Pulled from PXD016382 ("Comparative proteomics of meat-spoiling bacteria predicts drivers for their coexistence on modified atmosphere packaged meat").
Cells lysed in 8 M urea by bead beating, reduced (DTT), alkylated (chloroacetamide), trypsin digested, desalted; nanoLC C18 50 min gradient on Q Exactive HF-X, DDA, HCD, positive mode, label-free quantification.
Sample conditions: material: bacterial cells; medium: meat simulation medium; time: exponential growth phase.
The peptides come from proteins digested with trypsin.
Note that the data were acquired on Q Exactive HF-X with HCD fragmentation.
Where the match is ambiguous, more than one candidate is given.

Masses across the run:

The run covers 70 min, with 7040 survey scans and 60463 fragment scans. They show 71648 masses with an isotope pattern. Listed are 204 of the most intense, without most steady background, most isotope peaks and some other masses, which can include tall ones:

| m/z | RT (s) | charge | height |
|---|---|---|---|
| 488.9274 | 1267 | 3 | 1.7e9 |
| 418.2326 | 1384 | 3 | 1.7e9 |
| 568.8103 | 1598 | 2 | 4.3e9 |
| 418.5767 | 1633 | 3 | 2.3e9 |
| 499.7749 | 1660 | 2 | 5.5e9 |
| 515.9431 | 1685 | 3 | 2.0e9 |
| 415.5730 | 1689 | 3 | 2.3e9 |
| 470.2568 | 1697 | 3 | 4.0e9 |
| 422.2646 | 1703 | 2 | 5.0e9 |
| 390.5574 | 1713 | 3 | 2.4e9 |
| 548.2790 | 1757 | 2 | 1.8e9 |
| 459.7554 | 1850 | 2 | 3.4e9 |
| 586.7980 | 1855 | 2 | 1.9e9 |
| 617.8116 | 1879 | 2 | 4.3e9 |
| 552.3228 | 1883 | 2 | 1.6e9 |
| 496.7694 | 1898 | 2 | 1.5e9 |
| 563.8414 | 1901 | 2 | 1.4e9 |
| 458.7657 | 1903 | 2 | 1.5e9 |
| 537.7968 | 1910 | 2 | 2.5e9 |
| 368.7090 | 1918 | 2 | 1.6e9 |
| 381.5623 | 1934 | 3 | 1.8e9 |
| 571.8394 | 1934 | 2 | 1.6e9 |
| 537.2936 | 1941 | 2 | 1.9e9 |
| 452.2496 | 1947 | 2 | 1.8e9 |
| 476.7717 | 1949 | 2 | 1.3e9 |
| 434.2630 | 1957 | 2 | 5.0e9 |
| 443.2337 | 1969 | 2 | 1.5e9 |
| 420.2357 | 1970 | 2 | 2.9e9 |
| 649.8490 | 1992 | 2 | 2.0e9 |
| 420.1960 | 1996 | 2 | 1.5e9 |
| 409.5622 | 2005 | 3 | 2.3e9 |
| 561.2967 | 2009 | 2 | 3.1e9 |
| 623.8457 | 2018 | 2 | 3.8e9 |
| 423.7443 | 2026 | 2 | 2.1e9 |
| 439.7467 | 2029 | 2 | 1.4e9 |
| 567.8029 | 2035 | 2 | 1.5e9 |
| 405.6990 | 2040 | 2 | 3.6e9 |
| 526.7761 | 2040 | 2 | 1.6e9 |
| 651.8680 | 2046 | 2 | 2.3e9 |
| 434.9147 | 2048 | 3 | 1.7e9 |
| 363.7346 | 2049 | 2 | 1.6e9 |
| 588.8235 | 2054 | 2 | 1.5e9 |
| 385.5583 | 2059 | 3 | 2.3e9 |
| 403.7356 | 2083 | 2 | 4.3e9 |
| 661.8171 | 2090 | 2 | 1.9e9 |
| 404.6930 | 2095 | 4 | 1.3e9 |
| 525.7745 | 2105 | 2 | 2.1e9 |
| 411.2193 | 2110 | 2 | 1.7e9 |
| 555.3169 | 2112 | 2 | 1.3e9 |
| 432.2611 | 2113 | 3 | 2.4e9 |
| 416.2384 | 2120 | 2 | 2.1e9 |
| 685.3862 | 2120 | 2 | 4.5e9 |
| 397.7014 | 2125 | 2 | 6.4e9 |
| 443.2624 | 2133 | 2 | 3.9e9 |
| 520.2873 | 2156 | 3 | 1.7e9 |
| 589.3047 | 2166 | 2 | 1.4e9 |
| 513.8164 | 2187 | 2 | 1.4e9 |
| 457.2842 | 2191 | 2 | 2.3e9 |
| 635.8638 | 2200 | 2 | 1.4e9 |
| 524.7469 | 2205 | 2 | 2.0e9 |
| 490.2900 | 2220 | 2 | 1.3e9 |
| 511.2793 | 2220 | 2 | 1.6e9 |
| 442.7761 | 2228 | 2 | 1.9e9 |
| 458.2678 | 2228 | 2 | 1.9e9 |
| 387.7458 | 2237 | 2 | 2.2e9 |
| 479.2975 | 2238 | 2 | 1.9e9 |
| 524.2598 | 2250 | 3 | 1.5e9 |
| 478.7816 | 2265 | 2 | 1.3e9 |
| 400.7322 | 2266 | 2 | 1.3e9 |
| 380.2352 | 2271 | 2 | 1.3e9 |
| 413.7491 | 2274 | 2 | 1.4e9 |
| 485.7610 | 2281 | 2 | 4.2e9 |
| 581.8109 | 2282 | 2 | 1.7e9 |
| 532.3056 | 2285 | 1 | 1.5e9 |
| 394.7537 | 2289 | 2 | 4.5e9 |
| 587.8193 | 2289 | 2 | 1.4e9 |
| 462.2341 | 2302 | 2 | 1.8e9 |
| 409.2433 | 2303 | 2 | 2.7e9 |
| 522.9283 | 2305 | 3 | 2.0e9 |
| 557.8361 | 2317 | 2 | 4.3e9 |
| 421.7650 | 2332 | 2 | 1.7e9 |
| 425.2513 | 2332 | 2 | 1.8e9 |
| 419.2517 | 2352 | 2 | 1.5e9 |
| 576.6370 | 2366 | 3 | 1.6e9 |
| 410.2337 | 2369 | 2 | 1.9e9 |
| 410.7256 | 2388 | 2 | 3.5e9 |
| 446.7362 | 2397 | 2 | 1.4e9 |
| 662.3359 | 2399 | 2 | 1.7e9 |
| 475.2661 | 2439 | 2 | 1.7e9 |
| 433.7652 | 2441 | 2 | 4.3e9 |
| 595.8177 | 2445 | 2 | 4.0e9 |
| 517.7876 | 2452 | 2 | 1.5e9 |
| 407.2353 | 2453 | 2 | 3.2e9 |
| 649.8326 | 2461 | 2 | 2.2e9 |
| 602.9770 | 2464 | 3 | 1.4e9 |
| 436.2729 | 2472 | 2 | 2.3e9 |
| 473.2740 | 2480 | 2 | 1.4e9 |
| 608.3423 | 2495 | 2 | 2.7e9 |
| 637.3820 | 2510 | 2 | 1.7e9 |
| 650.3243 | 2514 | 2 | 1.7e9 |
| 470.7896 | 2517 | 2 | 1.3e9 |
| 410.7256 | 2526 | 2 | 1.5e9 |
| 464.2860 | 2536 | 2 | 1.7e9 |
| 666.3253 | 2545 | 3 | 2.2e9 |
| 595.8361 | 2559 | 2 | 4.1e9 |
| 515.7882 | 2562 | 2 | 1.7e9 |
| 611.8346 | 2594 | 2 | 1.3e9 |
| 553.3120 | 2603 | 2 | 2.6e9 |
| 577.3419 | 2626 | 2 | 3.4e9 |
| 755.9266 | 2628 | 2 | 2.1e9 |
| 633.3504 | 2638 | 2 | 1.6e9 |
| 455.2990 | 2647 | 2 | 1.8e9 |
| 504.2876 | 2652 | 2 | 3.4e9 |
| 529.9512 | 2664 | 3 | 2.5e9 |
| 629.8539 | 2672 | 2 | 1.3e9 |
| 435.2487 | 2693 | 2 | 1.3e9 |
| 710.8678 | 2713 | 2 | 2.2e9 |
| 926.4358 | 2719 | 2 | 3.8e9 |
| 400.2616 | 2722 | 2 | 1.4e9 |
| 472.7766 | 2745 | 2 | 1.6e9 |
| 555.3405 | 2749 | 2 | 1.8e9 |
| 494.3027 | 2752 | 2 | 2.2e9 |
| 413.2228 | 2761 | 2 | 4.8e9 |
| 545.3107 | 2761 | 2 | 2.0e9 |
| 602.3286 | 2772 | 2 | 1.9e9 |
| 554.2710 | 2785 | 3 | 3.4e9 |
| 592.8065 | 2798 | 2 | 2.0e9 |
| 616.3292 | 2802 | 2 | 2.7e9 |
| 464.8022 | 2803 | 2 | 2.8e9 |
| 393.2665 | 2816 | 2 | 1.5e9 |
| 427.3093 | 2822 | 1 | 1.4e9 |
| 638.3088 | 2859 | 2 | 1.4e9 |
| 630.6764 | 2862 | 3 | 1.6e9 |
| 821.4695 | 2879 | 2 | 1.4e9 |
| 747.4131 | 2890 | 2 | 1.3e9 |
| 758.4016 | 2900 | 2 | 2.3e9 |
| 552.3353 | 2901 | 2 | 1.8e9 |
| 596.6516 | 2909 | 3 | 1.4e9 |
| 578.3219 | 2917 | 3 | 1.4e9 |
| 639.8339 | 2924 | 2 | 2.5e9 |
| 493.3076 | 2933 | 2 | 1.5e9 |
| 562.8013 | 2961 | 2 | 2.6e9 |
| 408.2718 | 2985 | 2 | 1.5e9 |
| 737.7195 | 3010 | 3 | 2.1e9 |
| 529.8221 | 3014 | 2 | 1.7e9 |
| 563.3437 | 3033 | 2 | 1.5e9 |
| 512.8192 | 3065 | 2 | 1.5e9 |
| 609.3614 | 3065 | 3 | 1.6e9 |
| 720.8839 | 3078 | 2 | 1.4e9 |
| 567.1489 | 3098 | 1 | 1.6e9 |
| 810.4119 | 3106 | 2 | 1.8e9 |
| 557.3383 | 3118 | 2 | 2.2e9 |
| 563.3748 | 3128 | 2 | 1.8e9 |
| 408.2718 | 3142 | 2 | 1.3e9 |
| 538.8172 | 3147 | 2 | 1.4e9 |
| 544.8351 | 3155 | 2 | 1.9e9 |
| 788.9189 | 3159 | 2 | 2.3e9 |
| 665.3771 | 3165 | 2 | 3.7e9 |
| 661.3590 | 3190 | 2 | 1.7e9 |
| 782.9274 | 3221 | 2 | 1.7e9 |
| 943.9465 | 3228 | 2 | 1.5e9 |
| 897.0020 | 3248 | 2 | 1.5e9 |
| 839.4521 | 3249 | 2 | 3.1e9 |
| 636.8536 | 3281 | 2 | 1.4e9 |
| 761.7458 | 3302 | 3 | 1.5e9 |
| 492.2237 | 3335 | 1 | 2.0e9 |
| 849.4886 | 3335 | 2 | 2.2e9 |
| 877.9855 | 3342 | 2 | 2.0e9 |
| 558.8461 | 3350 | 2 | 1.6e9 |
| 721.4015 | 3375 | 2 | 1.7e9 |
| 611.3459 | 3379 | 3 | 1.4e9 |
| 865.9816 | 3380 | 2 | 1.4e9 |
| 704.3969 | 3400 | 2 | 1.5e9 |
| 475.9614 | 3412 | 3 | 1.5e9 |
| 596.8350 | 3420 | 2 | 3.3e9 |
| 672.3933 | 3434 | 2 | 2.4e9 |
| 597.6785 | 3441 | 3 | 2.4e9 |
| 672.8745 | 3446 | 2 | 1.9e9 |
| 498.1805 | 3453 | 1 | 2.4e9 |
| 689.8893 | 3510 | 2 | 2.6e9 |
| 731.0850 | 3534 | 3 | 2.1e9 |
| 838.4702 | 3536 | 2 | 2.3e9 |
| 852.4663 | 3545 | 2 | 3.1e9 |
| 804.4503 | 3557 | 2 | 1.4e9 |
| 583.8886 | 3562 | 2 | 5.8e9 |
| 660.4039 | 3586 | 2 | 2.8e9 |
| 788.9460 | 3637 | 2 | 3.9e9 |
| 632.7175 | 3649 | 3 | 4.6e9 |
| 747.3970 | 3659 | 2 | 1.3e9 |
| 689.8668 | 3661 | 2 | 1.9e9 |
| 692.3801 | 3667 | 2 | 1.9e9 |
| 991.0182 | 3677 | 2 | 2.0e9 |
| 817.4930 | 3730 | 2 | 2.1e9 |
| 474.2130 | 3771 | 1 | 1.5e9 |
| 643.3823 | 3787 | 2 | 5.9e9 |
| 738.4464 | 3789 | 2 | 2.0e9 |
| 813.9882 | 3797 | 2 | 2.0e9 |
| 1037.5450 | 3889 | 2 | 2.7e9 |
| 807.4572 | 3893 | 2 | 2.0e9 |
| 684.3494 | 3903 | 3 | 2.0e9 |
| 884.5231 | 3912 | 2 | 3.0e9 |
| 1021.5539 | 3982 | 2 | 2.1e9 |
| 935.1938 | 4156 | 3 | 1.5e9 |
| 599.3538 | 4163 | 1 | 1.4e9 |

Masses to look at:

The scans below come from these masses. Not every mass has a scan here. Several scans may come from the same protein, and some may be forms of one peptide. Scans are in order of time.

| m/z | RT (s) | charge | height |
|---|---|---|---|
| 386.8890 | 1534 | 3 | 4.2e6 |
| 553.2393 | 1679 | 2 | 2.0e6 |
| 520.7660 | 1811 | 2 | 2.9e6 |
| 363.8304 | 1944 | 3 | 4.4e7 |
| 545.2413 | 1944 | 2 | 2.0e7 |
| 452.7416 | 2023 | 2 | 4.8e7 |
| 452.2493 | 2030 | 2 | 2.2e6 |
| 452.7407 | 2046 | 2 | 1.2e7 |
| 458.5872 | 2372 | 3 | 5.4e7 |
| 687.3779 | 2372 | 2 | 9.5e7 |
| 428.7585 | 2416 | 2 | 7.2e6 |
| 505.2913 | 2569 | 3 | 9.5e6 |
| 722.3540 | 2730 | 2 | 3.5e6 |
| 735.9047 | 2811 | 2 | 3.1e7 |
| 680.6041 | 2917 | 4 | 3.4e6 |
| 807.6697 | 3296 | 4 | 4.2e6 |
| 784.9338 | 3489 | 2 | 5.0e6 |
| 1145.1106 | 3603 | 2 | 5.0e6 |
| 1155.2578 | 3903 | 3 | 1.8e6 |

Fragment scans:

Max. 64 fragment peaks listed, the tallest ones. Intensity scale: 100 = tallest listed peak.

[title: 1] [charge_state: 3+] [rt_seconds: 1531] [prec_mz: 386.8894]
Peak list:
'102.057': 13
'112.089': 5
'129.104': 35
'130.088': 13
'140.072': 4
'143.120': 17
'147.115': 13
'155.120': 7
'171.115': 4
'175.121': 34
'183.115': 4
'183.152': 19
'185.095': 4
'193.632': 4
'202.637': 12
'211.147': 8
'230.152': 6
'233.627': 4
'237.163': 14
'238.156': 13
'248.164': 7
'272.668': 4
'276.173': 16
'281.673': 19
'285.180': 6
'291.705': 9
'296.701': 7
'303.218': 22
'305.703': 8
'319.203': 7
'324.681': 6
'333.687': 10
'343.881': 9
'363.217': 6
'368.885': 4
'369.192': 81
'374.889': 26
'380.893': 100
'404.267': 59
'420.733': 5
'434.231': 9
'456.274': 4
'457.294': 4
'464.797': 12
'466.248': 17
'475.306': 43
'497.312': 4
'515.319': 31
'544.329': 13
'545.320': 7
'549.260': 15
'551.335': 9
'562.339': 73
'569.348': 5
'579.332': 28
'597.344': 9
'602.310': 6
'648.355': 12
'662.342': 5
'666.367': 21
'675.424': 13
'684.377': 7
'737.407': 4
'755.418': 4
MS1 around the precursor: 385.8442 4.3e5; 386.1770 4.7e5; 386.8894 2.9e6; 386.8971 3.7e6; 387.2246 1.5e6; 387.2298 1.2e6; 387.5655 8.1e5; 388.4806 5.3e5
Interpretation: none found

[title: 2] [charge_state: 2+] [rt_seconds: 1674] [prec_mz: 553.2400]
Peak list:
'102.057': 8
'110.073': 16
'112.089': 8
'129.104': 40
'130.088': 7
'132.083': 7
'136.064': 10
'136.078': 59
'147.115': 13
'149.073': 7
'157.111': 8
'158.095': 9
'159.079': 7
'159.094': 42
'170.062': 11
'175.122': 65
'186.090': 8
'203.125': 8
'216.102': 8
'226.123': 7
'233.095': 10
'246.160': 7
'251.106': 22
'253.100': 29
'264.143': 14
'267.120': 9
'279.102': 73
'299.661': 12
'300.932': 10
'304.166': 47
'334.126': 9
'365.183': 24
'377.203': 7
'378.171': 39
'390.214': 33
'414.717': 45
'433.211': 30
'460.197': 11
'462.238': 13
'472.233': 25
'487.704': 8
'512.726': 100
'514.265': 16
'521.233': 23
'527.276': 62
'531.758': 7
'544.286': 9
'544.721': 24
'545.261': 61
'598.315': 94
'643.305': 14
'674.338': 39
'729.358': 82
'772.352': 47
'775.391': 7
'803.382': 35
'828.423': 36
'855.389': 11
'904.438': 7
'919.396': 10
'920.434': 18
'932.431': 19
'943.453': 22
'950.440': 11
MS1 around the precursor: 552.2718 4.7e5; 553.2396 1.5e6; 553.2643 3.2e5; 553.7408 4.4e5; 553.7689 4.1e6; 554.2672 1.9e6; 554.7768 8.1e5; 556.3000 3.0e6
Interpretation: WM[Oxidation]EEHMAR (confidence 0.99)
From: Putative pyruvate oxidase, thiamin-dependent, FAD-binding (BTBSAS_160025, A0A2X0Q197)
Matched peaks: 175.122 -> y1, 772.352 -> y6, 159.094 -> immonium W, 378.171 -> y6-NH3(2+), 544.721 -> p-NH3(2+), 514.265 -> y4, 110.073 -> immonium H, 643.305 -> y5, 460.197 -> y7(2+), 855.389 -> y7-CH4SO, 919.396 -> y7, 334.126 -> b2, 158.095 -> y1-NH3, 102.057 -> immonium E, 112.089 -> immonium R-NH3, 157.111 -> y1-H2O, 377.203 -> y3, 246.160 -> y2
Likely co-fragmented peptide: YDVMAHSQR, charge 2, m/z 553.77; its peaks: 279.102 -> b2, 390.214 -> y3, 527.276 -> y4, 598.315 -> y5, 729.358 -> y6, 828.423 -> y7, 943.453 -> y8

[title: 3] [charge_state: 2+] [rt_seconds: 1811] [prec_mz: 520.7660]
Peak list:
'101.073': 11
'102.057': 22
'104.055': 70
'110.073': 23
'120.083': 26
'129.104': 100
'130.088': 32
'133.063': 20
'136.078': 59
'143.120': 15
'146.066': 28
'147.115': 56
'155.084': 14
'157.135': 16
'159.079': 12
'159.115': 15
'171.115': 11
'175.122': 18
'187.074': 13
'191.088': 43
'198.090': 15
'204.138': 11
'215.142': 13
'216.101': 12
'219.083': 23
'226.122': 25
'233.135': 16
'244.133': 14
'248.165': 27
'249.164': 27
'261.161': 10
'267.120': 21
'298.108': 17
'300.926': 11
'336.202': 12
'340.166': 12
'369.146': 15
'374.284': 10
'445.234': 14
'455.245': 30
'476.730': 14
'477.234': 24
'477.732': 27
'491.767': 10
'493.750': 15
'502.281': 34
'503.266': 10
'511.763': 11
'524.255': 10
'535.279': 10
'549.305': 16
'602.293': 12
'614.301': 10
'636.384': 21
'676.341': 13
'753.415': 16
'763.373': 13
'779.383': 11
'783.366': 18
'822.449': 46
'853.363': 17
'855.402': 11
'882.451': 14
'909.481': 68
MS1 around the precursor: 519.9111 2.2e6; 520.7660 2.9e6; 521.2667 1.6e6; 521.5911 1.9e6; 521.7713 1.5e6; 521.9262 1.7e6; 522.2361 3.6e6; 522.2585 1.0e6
Interpretation: MSGEFDKVK (confidence 0.95)
From: CsbD family protein (csbD, A0A291BYV3)
Matched peaks: 129.104 -> y1-H2O, 104.055 -> immonium M, 909.481 -> y8, 147.115 -> y1, 822.449 -> y7, 191.088 -> a2, 130.088 -> y1-NH3, 455.245 -> y8(2+), 120.083 -> immonium F, 219.083 -> b2, 102.057 -> immonium E, 636.384 -> y5, 511.763 -> p-H2O(2+), 374.284 -> y3

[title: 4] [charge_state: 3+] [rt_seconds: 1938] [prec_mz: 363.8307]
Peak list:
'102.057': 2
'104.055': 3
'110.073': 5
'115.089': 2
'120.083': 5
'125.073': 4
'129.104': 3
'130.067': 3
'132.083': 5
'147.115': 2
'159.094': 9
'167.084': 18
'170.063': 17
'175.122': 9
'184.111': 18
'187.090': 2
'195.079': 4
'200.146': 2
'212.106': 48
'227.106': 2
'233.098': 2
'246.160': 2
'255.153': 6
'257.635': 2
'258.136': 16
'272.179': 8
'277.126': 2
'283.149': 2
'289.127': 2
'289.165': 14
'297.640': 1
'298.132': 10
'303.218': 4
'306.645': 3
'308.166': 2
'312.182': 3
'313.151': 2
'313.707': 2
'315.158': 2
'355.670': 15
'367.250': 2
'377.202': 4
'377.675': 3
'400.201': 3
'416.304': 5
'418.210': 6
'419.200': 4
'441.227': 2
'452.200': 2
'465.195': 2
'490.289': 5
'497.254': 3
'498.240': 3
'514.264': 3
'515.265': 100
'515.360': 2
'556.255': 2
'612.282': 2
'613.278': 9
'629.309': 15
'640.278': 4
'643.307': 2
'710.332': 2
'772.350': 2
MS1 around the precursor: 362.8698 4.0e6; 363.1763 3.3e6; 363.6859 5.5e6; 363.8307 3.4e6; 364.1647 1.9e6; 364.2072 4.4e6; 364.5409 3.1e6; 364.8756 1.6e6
Compared with scan 2, the neutral mass is about 16.00 Da lighter. The peaks in common include that scan's y1, y2, y3, y4, y5 and y6. Moved by the same mass, divided by the ion's charge: scan 2's y7(2+) to 452.200.
Interpretation: WMEEHMAR (confidence 0.90)
From: Putative pyruvate oxidase, thiamin-dependent, FAD-binding (BTBSAS_160025, A0A2X0Q197)
Matched peaks: 175.122 -> y1, 159.094 -> immonium W, 110.073 -> immonium H, 377.202 -> y3, 377.675 -> y6-H2O(2+), 514.264 -> y4, 104.055 -> immonium M, 643.307 -> y5, 452.200 -> y7(2+), 102.057 -> immonium E, 246.160 -> y2, 257.635 -> y4(2+), 772.350 -> y6, 313.151 -> y5-H2O(2+)

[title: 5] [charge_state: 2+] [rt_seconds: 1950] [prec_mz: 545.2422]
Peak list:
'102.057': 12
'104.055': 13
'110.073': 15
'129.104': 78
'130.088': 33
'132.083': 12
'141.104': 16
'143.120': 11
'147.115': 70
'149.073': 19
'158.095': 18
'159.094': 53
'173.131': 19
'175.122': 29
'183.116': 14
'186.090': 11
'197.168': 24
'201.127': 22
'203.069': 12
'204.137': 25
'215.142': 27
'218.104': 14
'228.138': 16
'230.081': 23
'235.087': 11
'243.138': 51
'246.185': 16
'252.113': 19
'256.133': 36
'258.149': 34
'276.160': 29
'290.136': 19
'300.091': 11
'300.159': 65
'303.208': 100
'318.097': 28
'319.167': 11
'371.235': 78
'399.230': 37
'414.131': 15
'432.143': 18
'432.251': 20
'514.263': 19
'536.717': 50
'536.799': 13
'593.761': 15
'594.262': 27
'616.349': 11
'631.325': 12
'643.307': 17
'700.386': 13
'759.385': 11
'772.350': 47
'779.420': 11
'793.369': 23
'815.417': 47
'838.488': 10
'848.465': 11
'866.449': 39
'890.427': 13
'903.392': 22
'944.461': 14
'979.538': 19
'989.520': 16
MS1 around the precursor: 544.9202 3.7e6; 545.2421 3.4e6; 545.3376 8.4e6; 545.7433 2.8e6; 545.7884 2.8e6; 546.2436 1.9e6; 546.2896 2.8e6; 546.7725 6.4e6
Same neutral mass as scan 4, in a different charge state and at about the same time. Shared peaks include scan 4's y1, y4, y5 and y6.
Interpretation: WMEEHMAR (confidence 0.99)
From: Putative pyruvate oxidase, thiamin-dependent, FAD-binding (BTBSAS_160025, A0A2X0Q197)
Matched peaks: 159.094 -> immonium W, 772.350 -> y6, 175.122 -> y1, 903.392 -> y7, 290.136 -> a2, 514.263 -> y4, 158.095 -> y1-NH3, 643.307 -> y5, 110.073 -> immonium H, 104.055 -> immonium M, 102.057 -> immonium E

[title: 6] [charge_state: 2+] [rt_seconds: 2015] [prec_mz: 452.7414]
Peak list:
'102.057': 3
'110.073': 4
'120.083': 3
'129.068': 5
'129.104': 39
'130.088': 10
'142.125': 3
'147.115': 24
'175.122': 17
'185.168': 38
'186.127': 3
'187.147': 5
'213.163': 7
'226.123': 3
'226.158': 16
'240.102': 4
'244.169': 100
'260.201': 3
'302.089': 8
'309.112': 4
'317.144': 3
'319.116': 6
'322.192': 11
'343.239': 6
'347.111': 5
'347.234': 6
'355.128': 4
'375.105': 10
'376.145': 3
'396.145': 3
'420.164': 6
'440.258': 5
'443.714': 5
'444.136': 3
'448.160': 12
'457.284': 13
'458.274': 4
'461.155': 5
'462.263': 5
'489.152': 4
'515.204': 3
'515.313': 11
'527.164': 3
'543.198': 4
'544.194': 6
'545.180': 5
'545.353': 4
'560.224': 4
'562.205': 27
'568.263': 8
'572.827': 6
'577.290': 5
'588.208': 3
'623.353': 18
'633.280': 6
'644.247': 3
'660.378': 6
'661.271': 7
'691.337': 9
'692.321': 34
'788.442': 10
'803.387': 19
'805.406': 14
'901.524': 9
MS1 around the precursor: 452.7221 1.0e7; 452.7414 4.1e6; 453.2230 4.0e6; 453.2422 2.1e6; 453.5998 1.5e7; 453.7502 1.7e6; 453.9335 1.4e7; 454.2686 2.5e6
Interpretation: VLN[Deamidated]DDSLK (confidence 0.99)
From: CsbD family protein (csbD, A0A291BYV3)
Matched peaks: 129.104 -> y1-H2O, 185.168 -> a2, 692.321 -> y6, 147.115 -> y1, 805.406 -> y7, 130.088 -> y1-NH3, 213.163 -> b2, 347.234 -> y3, 462.263 -> y4, 577.290 -> y5, 260.201 -> y2

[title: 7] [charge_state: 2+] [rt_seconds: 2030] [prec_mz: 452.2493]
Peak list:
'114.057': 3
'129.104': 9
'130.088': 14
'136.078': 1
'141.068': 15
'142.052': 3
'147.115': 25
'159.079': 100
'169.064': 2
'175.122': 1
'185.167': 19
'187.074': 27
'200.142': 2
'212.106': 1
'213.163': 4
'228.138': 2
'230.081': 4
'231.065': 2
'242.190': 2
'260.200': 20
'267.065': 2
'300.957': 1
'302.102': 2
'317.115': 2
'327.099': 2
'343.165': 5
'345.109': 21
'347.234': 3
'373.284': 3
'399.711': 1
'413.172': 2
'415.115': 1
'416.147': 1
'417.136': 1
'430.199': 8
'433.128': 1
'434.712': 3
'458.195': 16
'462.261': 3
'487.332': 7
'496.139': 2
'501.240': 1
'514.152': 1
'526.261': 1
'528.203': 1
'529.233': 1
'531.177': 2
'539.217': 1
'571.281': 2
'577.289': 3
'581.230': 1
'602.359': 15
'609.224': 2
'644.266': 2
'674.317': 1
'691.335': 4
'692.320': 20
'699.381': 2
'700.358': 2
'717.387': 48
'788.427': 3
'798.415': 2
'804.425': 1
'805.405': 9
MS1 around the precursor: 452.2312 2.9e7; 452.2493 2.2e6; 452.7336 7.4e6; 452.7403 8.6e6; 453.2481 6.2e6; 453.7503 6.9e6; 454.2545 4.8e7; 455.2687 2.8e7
Relative to scan 6, the neutral mass is about 0.98 Da lighter. The peaks in common include scan 6's b2, y1, y2, y3, y4 and y5. Shifted by that mass: scan 6's y6 to 691.335, y7 to 804.425.
Interpretation: VLNDDSLK (confidence 0.99)
From: CsbD family protein (csbD, A0A291BYV3)
Matched peaks: 147.115 -> y1, 345.109 -> NDD internal, 260.200 -> y2, 185.167 -> a2, 458.195 -> LNDD internal, 130.088 -> y1-NH3, 129.104 -> y1-H2O, 343.165 -> LND internal, 213.163 -> b2, 691.335 -> y6, 462.261 -> y4, 347.234 -> y3, 577.289 -> y5, 242.190 -> y2-H2O, 804.425 -> y7
Likely co-fragmented peptide: DADDNIIK, charge 2, m/z 452.23; its peaks: 187.074 -> b2, 302.102 -> b3, 373.284 -> y3, 487.332 -> y4, 531.177 -> b5, 602.359 -> y5, 717.387 -> y6, 788.427 -> y7

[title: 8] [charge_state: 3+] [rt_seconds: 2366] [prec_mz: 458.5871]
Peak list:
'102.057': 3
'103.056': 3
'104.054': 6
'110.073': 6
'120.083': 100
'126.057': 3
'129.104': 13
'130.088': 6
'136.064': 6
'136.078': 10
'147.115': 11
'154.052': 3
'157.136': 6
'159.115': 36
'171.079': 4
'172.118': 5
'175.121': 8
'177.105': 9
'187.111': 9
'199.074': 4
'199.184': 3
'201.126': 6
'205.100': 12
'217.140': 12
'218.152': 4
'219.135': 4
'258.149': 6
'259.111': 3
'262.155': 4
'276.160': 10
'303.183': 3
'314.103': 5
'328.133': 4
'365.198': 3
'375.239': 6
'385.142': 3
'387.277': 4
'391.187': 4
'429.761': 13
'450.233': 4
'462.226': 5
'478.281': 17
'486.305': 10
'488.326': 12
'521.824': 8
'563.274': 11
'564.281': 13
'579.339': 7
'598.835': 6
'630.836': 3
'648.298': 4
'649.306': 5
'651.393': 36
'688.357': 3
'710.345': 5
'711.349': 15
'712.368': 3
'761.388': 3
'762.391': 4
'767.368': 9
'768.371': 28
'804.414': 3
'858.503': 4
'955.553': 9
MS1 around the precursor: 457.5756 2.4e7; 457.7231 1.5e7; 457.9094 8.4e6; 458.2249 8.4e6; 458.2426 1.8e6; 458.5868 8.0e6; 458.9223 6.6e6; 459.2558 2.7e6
Interpretation: ESDAILREEIAK (confidence 0.90)
Matched peaks: 429.761 -> y7(2+), 129.104 -> y1-H2O, 147.115 -> y1, 486.305 -> y8(2+), 521.824 -> y9(2+), 579.339 -> y10(2+), 130.088 -> y1-NH3, 201.126 -> y2-NH3, 314.103 -> b3-H2O, 218.152 -> y2, 199.074 -> b2-H2O, 102.057 -> a1, 385.142 -> b4-H2O

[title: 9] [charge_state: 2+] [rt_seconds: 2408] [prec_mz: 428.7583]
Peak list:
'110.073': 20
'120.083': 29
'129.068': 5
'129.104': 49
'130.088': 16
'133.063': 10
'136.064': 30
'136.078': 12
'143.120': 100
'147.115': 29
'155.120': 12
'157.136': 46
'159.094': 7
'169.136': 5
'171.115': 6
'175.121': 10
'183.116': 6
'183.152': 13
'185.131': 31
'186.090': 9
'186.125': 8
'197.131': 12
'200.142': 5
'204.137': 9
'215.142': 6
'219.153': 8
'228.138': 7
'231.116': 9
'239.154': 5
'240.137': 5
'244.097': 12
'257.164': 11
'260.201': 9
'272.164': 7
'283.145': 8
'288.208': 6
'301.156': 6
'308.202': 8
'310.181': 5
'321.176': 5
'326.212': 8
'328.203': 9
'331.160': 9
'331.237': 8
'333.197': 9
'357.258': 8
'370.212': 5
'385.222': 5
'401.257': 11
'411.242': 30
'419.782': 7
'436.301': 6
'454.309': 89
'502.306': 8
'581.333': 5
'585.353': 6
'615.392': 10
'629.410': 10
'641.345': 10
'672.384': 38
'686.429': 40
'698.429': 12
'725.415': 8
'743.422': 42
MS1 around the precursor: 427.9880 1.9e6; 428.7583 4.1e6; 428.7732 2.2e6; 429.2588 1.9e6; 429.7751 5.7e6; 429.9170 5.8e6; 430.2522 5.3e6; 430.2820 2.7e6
Interpretation: IASMPPLK (confidence 0.99)
From: Putative pyruvate oxidase, thiamin-dependent, FAD-binding (BTBSAS_160025, A0A2X0Q197)
Matched peaks: 454.309 -> y4, 129.104 -> y1-H2O, 157.136 -> a2, 743.422 -> y7, 672.384 -> y6, 185.131 -> b2, 147.115 -> y1, 130.088 -> y1-NH3, 260.201 -> y2, 357.258 -> y3, 725.415 -> y7-H2O, 308.202 -> PPL internal, 272.164 -> b3, 585.353 -> y5, 436.301 -> y4-H2O

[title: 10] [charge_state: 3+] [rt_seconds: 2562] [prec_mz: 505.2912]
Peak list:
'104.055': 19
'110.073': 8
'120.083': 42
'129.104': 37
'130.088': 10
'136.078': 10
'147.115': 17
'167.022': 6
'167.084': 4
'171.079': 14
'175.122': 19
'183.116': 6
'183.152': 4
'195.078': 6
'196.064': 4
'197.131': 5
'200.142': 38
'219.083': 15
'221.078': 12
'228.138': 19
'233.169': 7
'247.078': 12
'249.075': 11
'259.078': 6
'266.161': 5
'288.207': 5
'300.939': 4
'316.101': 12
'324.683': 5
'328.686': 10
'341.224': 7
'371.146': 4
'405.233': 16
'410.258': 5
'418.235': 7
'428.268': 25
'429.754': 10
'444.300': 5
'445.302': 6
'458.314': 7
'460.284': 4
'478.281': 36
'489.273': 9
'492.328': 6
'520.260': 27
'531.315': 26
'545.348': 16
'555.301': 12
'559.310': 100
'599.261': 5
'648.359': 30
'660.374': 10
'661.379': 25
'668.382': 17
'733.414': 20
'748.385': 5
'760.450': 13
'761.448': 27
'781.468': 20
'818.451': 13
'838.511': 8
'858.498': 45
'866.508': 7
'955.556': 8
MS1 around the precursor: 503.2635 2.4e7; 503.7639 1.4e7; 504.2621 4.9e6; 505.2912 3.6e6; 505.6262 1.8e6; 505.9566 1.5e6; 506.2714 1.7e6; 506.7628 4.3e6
Interpretation: RIASMPPLKDVMR (confidence 0.99)
From: Putative pyruvate oxidase, thiamin-dependent, FAD-binding (BTBSAS_160025, A0A2X0Q197)
Matched peaks: 559.310 -> b5, 858.498 -> y7, 478.281 -> y8(2+), 648.359 -> y5, 761.448 -> y6, 520.260 -> y4, 531.315 -> a5, 428.268 -> b4, 104.055 -> immonium M, 175.122 -> y1, 405.233 -> y3, 219.083 -> SM internal, 429.754 -> y7(2+), 328.686 -> b6(2+), 838.511 -> a8, 955.556 -> y8, 866.508 -> b8, 324.683 -> y5(2+), 410.258 -> b4-H2O

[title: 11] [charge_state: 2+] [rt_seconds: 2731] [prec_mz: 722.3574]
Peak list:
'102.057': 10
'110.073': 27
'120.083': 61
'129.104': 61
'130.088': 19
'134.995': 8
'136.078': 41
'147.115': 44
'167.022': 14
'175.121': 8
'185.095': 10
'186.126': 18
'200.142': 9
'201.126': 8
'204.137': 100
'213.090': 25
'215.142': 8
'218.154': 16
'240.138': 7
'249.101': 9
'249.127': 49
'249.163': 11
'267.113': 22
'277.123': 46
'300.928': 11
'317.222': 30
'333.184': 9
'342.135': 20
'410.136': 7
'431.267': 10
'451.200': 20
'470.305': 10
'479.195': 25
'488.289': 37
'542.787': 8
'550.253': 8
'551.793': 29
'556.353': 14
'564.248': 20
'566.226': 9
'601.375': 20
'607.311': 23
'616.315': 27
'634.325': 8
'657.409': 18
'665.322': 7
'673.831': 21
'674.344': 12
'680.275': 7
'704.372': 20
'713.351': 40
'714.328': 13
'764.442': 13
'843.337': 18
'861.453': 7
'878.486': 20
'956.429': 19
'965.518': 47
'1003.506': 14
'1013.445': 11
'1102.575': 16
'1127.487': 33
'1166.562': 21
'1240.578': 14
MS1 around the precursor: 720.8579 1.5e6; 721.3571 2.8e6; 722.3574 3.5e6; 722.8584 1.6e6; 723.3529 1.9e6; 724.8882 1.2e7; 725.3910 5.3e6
Interpretation: PDEHSNYLGNIGK (confidence 0.99)
From: Putative pyruvate oxidase, thiamin-dependent, FAD-binding (BTBSAS_160025, A0A2X0Q197)
Matched peaks: 204.137 -> y2, 129.104 -> y1-H2O, 965.518 -> y9, 147.115 -> y1, 136.078 -> immonium Y, 713.351 -> p-H2O(2+), 488.289 -> y5, 1127.487 -> b10, 317.222 -> y3, 551.793 -> y10(2+), 110.073 -> immonium H, 616.315 -> y11(2+), 479.195 -> b4, 213.090 -> b2, 607.311 -> y11-H2O(2+), 267.113 -> EH internal, 673.831 -> y12(2+), 601.375 -> y6, 564.248 -> b10(2+), 451.200 -> a4, 342.135 -> b3, 878.486 -> y8, 956.429 -> b8, 130.088 -> y1-NH3, 186.126 -> y2-H2O, 843.337 -> b7, 1102.575 -> y10, 1240.578 -> b11, 764.442 -> y7, 1013.445 -> b9, 185.095 -> a2, 431.267 -> y4, 102.057 -> immonium E, 566.226 -> b5, 249.101 -> EH-H2O internal, 542.787 -> y10-H2O(2+), 680.275 -> b6, 665.322 -> y12-NH3(2+), 861.453 -> y8-NH3

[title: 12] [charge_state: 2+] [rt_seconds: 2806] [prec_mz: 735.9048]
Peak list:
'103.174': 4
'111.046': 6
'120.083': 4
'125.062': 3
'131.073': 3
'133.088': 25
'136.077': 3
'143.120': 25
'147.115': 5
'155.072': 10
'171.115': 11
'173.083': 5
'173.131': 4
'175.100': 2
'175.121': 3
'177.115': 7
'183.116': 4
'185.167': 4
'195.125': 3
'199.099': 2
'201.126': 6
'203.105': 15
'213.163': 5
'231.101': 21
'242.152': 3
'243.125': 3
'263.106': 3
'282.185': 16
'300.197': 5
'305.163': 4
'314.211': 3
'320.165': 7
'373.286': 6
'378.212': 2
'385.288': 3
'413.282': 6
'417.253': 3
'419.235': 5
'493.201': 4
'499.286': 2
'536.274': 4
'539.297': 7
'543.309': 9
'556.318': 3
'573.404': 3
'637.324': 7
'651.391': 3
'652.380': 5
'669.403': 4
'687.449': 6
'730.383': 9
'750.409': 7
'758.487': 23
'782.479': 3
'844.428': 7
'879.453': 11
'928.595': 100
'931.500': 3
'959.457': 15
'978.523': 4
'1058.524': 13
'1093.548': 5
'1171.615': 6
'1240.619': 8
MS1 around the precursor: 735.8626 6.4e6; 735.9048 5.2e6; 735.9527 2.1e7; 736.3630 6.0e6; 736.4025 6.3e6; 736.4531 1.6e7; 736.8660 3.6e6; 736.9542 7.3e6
Interpretation: VTVLVDNPTDIER (confidence 0.99)
From: LysR family transcriptional regulator (BTBSAS_20167, A0A1D2KZ27)
Matched peaks: 282.185 -> b3-H2O, 959.457 -> y8, 1058.524 -> y9, 730.383 -> y6, 844.428 -> y7, 201.126 -> b2, 1171.615 -> y10, 413.282 -> b4, 300.197 -> b3, 183.116 -> b2-H2O, 173.131 -> a2, 175.121 -> y1, 385.288 -> a4, 417.253 -> y3
Likely co-fragmented peptide: TEFDVELTSAGSSK, charge 2, m/z 735.86; its peaks: 147.115 -> y1, 231.101 -> b2, 493.201 -> b4, 536.274 -> y6, 637.324 -> y7, 750.409 -> y8, 879.453 -> y9, 978.523 -> y10, 1093.548 -> y11, 1240.619 -> y12

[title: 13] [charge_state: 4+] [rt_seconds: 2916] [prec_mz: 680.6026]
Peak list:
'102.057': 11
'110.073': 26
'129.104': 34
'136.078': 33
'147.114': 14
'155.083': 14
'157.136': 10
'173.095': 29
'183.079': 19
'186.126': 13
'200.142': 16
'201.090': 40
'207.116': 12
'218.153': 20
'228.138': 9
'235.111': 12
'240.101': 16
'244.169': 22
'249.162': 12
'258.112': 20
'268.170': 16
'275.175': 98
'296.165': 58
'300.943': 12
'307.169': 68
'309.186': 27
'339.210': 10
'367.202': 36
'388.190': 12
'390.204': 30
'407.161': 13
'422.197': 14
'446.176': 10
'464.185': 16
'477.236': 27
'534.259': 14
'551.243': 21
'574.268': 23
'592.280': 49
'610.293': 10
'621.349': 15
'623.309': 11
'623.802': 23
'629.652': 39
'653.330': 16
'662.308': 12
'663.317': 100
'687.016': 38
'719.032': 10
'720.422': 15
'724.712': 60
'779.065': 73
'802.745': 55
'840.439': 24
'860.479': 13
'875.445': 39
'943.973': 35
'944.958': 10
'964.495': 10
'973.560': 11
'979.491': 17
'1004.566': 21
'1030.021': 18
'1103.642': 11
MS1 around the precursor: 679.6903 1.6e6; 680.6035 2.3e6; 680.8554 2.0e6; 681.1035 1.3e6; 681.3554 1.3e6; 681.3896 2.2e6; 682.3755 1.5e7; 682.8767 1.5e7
Interpretation: EALAYLTAHGEEVTNRPFLQAC[Carbamidomethyl]TK (confidence 0.90)
From: Putative pyruvate oxidase, thiamin-dependent, FAD-binding (BTBSAS_160025, A0A2X0Q197)
Matched peaks: 779.065 -> y20(3+), 724.712 -> y19(3+), 296.165 -> b3-H2O, 802.745 -> y21(3+), 201.090 -> b2, 629.652 -> y16(3+), 875.445 -> y15(2+), 687.016 -> y18(3+), 367.202 -> b4-H2O, 943.973 -> y16(2+), 129.104 -> y1-H2O, 136.078 -> immonium Y, 173.095 -> a2, 110.073 -> immonium H, 840.439 -> y22(3+), 183.079 -> b2-H2O, 1030.021 -> y18(2+), 979.491 -> y17(2+), 653.330 -> y17(3+), 147.114 -> y1, 235.111 -> AY internal, 207.116 -> AY-CO internal, 102.057 -> a1, 964.495 -> y8

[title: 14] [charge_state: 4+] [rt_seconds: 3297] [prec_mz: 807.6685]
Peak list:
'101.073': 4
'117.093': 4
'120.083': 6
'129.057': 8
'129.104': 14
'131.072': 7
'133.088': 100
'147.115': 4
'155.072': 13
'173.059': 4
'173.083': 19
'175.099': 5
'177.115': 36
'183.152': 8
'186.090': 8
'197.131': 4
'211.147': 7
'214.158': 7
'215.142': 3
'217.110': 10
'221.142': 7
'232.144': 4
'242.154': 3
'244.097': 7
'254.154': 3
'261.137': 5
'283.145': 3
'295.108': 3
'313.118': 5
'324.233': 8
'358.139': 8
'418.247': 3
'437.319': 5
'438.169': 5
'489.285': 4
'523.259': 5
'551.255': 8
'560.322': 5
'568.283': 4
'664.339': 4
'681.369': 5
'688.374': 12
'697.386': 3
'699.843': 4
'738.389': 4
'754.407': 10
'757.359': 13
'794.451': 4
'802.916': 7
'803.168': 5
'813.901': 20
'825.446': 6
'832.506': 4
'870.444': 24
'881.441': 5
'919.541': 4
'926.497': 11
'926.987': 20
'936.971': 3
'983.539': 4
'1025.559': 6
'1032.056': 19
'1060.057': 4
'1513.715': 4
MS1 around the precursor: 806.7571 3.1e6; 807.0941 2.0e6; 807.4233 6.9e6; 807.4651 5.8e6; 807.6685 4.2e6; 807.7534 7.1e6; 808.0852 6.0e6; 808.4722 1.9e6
Interpretation: unknown

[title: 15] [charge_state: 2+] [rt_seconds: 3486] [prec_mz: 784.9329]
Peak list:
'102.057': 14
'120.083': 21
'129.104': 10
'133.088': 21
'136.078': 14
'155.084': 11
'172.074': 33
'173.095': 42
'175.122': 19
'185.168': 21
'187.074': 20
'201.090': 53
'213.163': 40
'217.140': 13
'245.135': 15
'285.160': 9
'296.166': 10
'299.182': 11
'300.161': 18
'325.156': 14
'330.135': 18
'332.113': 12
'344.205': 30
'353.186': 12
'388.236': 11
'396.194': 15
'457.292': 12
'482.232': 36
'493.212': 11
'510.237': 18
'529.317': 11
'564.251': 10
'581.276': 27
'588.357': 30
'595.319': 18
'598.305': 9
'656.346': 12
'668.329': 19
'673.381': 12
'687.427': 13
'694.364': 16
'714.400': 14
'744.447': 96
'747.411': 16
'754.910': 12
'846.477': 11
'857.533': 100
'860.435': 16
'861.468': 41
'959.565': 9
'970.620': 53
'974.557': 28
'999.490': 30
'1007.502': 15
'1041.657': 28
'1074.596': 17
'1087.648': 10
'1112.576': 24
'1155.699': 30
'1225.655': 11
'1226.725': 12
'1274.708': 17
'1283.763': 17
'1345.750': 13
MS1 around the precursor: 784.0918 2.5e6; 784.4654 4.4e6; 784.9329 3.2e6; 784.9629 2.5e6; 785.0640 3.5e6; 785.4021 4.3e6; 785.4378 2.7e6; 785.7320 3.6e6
Interpretation: VLMLIDDIGDLSHK (confidence 0.90)
From: LysR family transcriptional regulator (BTBSAS_20167, A0A1D2KZ27)
Matched peaks: 213.163 -> b2, 999.490 -> y9, 344.205 -> b3, 1112.576 -> y10, 185.168 -> a2, 457.292 -> b4, 656.346 -> y6, 1225.655 -> y11, 129.104 -> y1-H2O
Likely co-fragmented peptide: GNLGANAILGVSIAAAR, charge 2, m/z 784.46; its peaks: 172.074 -> b2, 175.122 -> y1, 285.160 -> b3, 388.236 -> y4, 588.357 -> y6, 598.305 -> b7, 687.427 -> y7, 744.447 -> y8, 857.533 -> y9, 970.620 -> y10, 1041.657 -> y11, 1155.699 -> y12, 1283.763 -> y14

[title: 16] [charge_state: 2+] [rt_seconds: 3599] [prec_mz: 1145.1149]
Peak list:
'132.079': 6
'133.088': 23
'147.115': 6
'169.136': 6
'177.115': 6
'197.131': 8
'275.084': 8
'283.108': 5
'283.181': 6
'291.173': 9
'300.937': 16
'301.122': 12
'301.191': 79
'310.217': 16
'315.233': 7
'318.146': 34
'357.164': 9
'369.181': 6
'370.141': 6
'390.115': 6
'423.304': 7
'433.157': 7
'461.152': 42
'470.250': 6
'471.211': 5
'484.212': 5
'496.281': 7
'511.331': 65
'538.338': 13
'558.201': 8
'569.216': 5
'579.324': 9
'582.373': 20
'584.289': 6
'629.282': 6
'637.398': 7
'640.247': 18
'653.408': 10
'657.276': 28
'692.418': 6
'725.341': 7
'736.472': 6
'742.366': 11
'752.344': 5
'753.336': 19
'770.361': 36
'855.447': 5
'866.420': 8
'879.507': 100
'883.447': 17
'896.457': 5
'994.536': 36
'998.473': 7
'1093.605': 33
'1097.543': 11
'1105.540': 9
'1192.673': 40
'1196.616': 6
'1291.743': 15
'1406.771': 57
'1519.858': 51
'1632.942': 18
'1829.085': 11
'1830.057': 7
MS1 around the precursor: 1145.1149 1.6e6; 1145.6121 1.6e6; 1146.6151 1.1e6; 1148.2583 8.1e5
Interpretation: ADNC[Carbamidomethyl]PVIIDVVVDPEAAPLPGK (confidence 0.99)
From: Putative pyruvate oxidase, thiamin-dependent, FAD-binding (BTBSAS_160025, A0A2X0Q197)
Matched peaks: 879.507 -> y9, 301.191 -> y3, 511.331 -> y5, 1406.771 -> y14, 1519.858 -> y15, 461.152 -> b4, 1192.673 -> y12, 770.361 -> b7, 994.536 -> y10, 1093.605 -> y11, 657.276 -> b6, 582.373 -> y6, 753.336 -> b7-NH3, 640.247 -> b6-NH3, 1632.942 -> y16, 883.447 -> b8, 310.217 -> PVI internal, 1291.743 -> y13, 301.122 -> b3, 742.366 -> a7, 1097.543 -> b10, 653.408 -> y7, 357.164 -> C[Carbamidomethyl]PV internal, 579.324 -> PEAAPL internal, 558.201 -> b5, 866.420 -> b8-NH3, 275.084 -> NC[Carbamidomethyl] internal, 197.131 -> PV internal, 998.473 -> b9, 433.157 -> a4, 637.398 -> PVIIDV internal, 423.304 -> PVII internal, 1196.616 -> b11, 629.282 -> a6, 470.250 -> C[Carbamidomethyl]PVI internal, 147.115 -> y1, 369.181 -> PEAA internal, 169.136 -> PV-CO internal, 283.181 -> y3-H2O, 390.115 -> DNC[Carbamidomethyl] internal, 471.211 -> NC[Carbamidomethyl]PV internal, 752.344 -> b7-H2O, 283.108 -> b3-H2O, 855.447 -> a8

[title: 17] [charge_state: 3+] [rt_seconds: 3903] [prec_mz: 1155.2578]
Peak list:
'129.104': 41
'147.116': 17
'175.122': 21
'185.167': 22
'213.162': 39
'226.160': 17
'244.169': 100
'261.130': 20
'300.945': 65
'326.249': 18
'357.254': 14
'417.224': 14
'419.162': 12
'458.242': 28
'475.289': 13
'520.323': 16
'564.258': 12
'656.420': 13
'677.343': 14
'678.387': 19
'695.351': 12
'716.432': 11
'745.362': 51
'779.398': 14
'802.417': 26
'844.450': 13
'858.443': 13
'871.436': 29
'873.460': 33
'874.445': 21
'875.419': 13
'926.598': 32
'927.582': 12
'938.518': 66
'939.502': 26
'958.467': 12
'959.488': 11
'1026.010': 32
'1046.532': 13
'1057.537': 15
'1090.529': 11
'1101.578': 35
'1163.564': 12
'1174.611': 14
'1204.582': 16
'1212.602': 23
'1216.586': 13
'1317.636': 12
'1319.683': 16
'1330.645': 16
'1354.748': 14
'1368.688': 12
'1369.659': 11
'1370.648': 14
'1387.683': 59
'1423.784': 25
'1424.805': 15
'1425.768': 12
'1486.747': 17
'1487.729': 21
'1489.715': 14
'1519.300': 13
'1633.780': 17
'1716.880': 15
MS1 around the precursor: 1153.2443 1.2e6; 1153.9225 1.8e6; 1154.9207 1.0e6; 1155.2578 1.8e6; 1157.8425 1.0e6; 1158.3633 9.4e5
Interpretation: IGTKPAFEAMQEADLLLM[Oxidation]VGNDYPYGTYLPK via the M+2 peak (confidence 0.99)
From: Putative pyruvate oxidase, thiamin-dependent, FAD-binding (BTBSAS_160025, A0A2X0Q197)
Matched peaks: 244.169 -> y2, 938.518 -> y8, 1387.683 -> y12, 745.362 -> b14(2+), 129.104 -> y1-H2O, 1101.578 -> y9, 458.242 -> b9(2+), 678.387 -> y6, 147.116 -> y1, 226.160 -> y2-H2O, 1633.780 -> y14, 1486.747 -> y13, 1330.645 -> y11, 520.323 -> y4, 1057.537 -> b20-H2O(2+), 1489.715 -> b14, 1370.648 -> y12-NH3, 1174.611 -> b11, 357.254 -> y3, 417.224 -> LM[Oxidation]VG internal, 1046.532 -> b10, 858.443 -> b16(2+), 1216.586 -> y10, 844.450 -> b8, 695.351 -> PYGTYL internal, 1369.659 -> y12-H2O

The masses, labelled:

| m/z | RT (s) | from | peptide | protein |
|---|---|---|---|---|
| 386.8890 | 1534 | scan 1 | not assigned | - |
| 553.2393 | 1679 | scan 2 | WM[Oxidation]EEHMAR | Putative pyruvate oxidase, thiamin-dependent, FAD-binding (A0A2X0Q197) |
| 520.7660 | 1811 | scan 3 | MSGEFDKVK | csbD |
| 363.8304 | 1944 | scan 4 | WMEEHMAR | Putative pyruvate oxidase, thiamin-dependent, FAD-binding (A0A2X0Q197) |
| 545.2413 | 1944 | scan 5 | WMEEHMAR | Putative pyruvate oxidase, thiamin-dependent, FAD-binding (A0A2X0Q197) |
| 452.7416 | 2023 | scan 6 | VLN[Deamidated]DDSLK | csbD |
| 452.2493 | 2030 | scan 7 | VLNDDSLK | csbD |
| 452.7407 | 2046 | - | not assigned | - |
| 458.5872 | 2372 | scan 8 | ESDAILREEIAK | - |
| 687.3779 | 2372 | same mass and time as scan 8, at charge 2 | ESDAILREEIAK | - |
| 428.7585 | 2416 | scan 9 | IASMPPLK | Putative pyruvate oxidase, thiamin-dependent, FAD-binding (A0A2X0Q197) |
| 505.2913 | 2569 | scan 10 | RIASMPPLKDVMR | Putative pyruvate oxidase, thiamin-dependent, FAD-binding (A0A2X0Q197) |
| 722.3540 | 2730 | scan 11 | PDEHSNYLGNIGK | Putative pyruvate oxidase, thiamin-dependent, FAD-binding (A0A2X0Q197) |
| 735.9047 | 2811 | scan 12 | VTVLVDNPTDIER | LysR family transcriptional regulator (A0A1D2KZ27) |
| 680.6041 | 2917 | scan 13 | EALAYLTAHGEEVTNRPFLQAC[Carbamidomethyl]TK | Putative pyruvate oxidase, thiamin-dependent, FAD-binding (A0A2X0Q197) |
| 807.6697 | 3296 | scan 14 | not assigned | - |
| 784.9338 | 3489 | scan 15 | VLMLIDDIGDLSHK | LysR family transcriptional regulator (A0A1D2KZ27) |
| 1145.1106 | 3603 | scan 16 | ADNC[Carbamidomethyl]PVIIDVVVDPEAAPLPGK | Putative pyruvate oxidase, thiamin-dependent, FAD-binding (A0A2X0Q197) |
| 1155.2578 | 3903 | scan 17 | IGTKPAFEAMQEADLLLM[Oxidation]VGNDYPYGTYLPK via the M+2 peak | Putative pyruvate oxidase, thiamin-dependent, FAD-binding (A0A2X0Q197) |

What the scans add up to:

- Scans 2, 4, 5, 9, 10, 11, 13, 16 and 17: 7 peptides of Putative pyruvate oxidase, thiamin-dependent, FAD-binding (BTBSAS_160025, A0A2X0Q197). These scans cover residues 243-286, 316-339, 347-354, 518-539 and 561-573 of its 576 residues.
- Scans 3, 6 and 7: 2 peptides of CsbD family protein (csbD, A0A291BYV3). These scans cover residues 1-9 and 19-26 of its 54 residues.
- Scans 12 and 15: 2 peptides of LysR family transcriptional regulator (BTBSAS_20167, A0A1D2KZ27). These scans cover residues 71-84 and 120-132 of its 292 residues.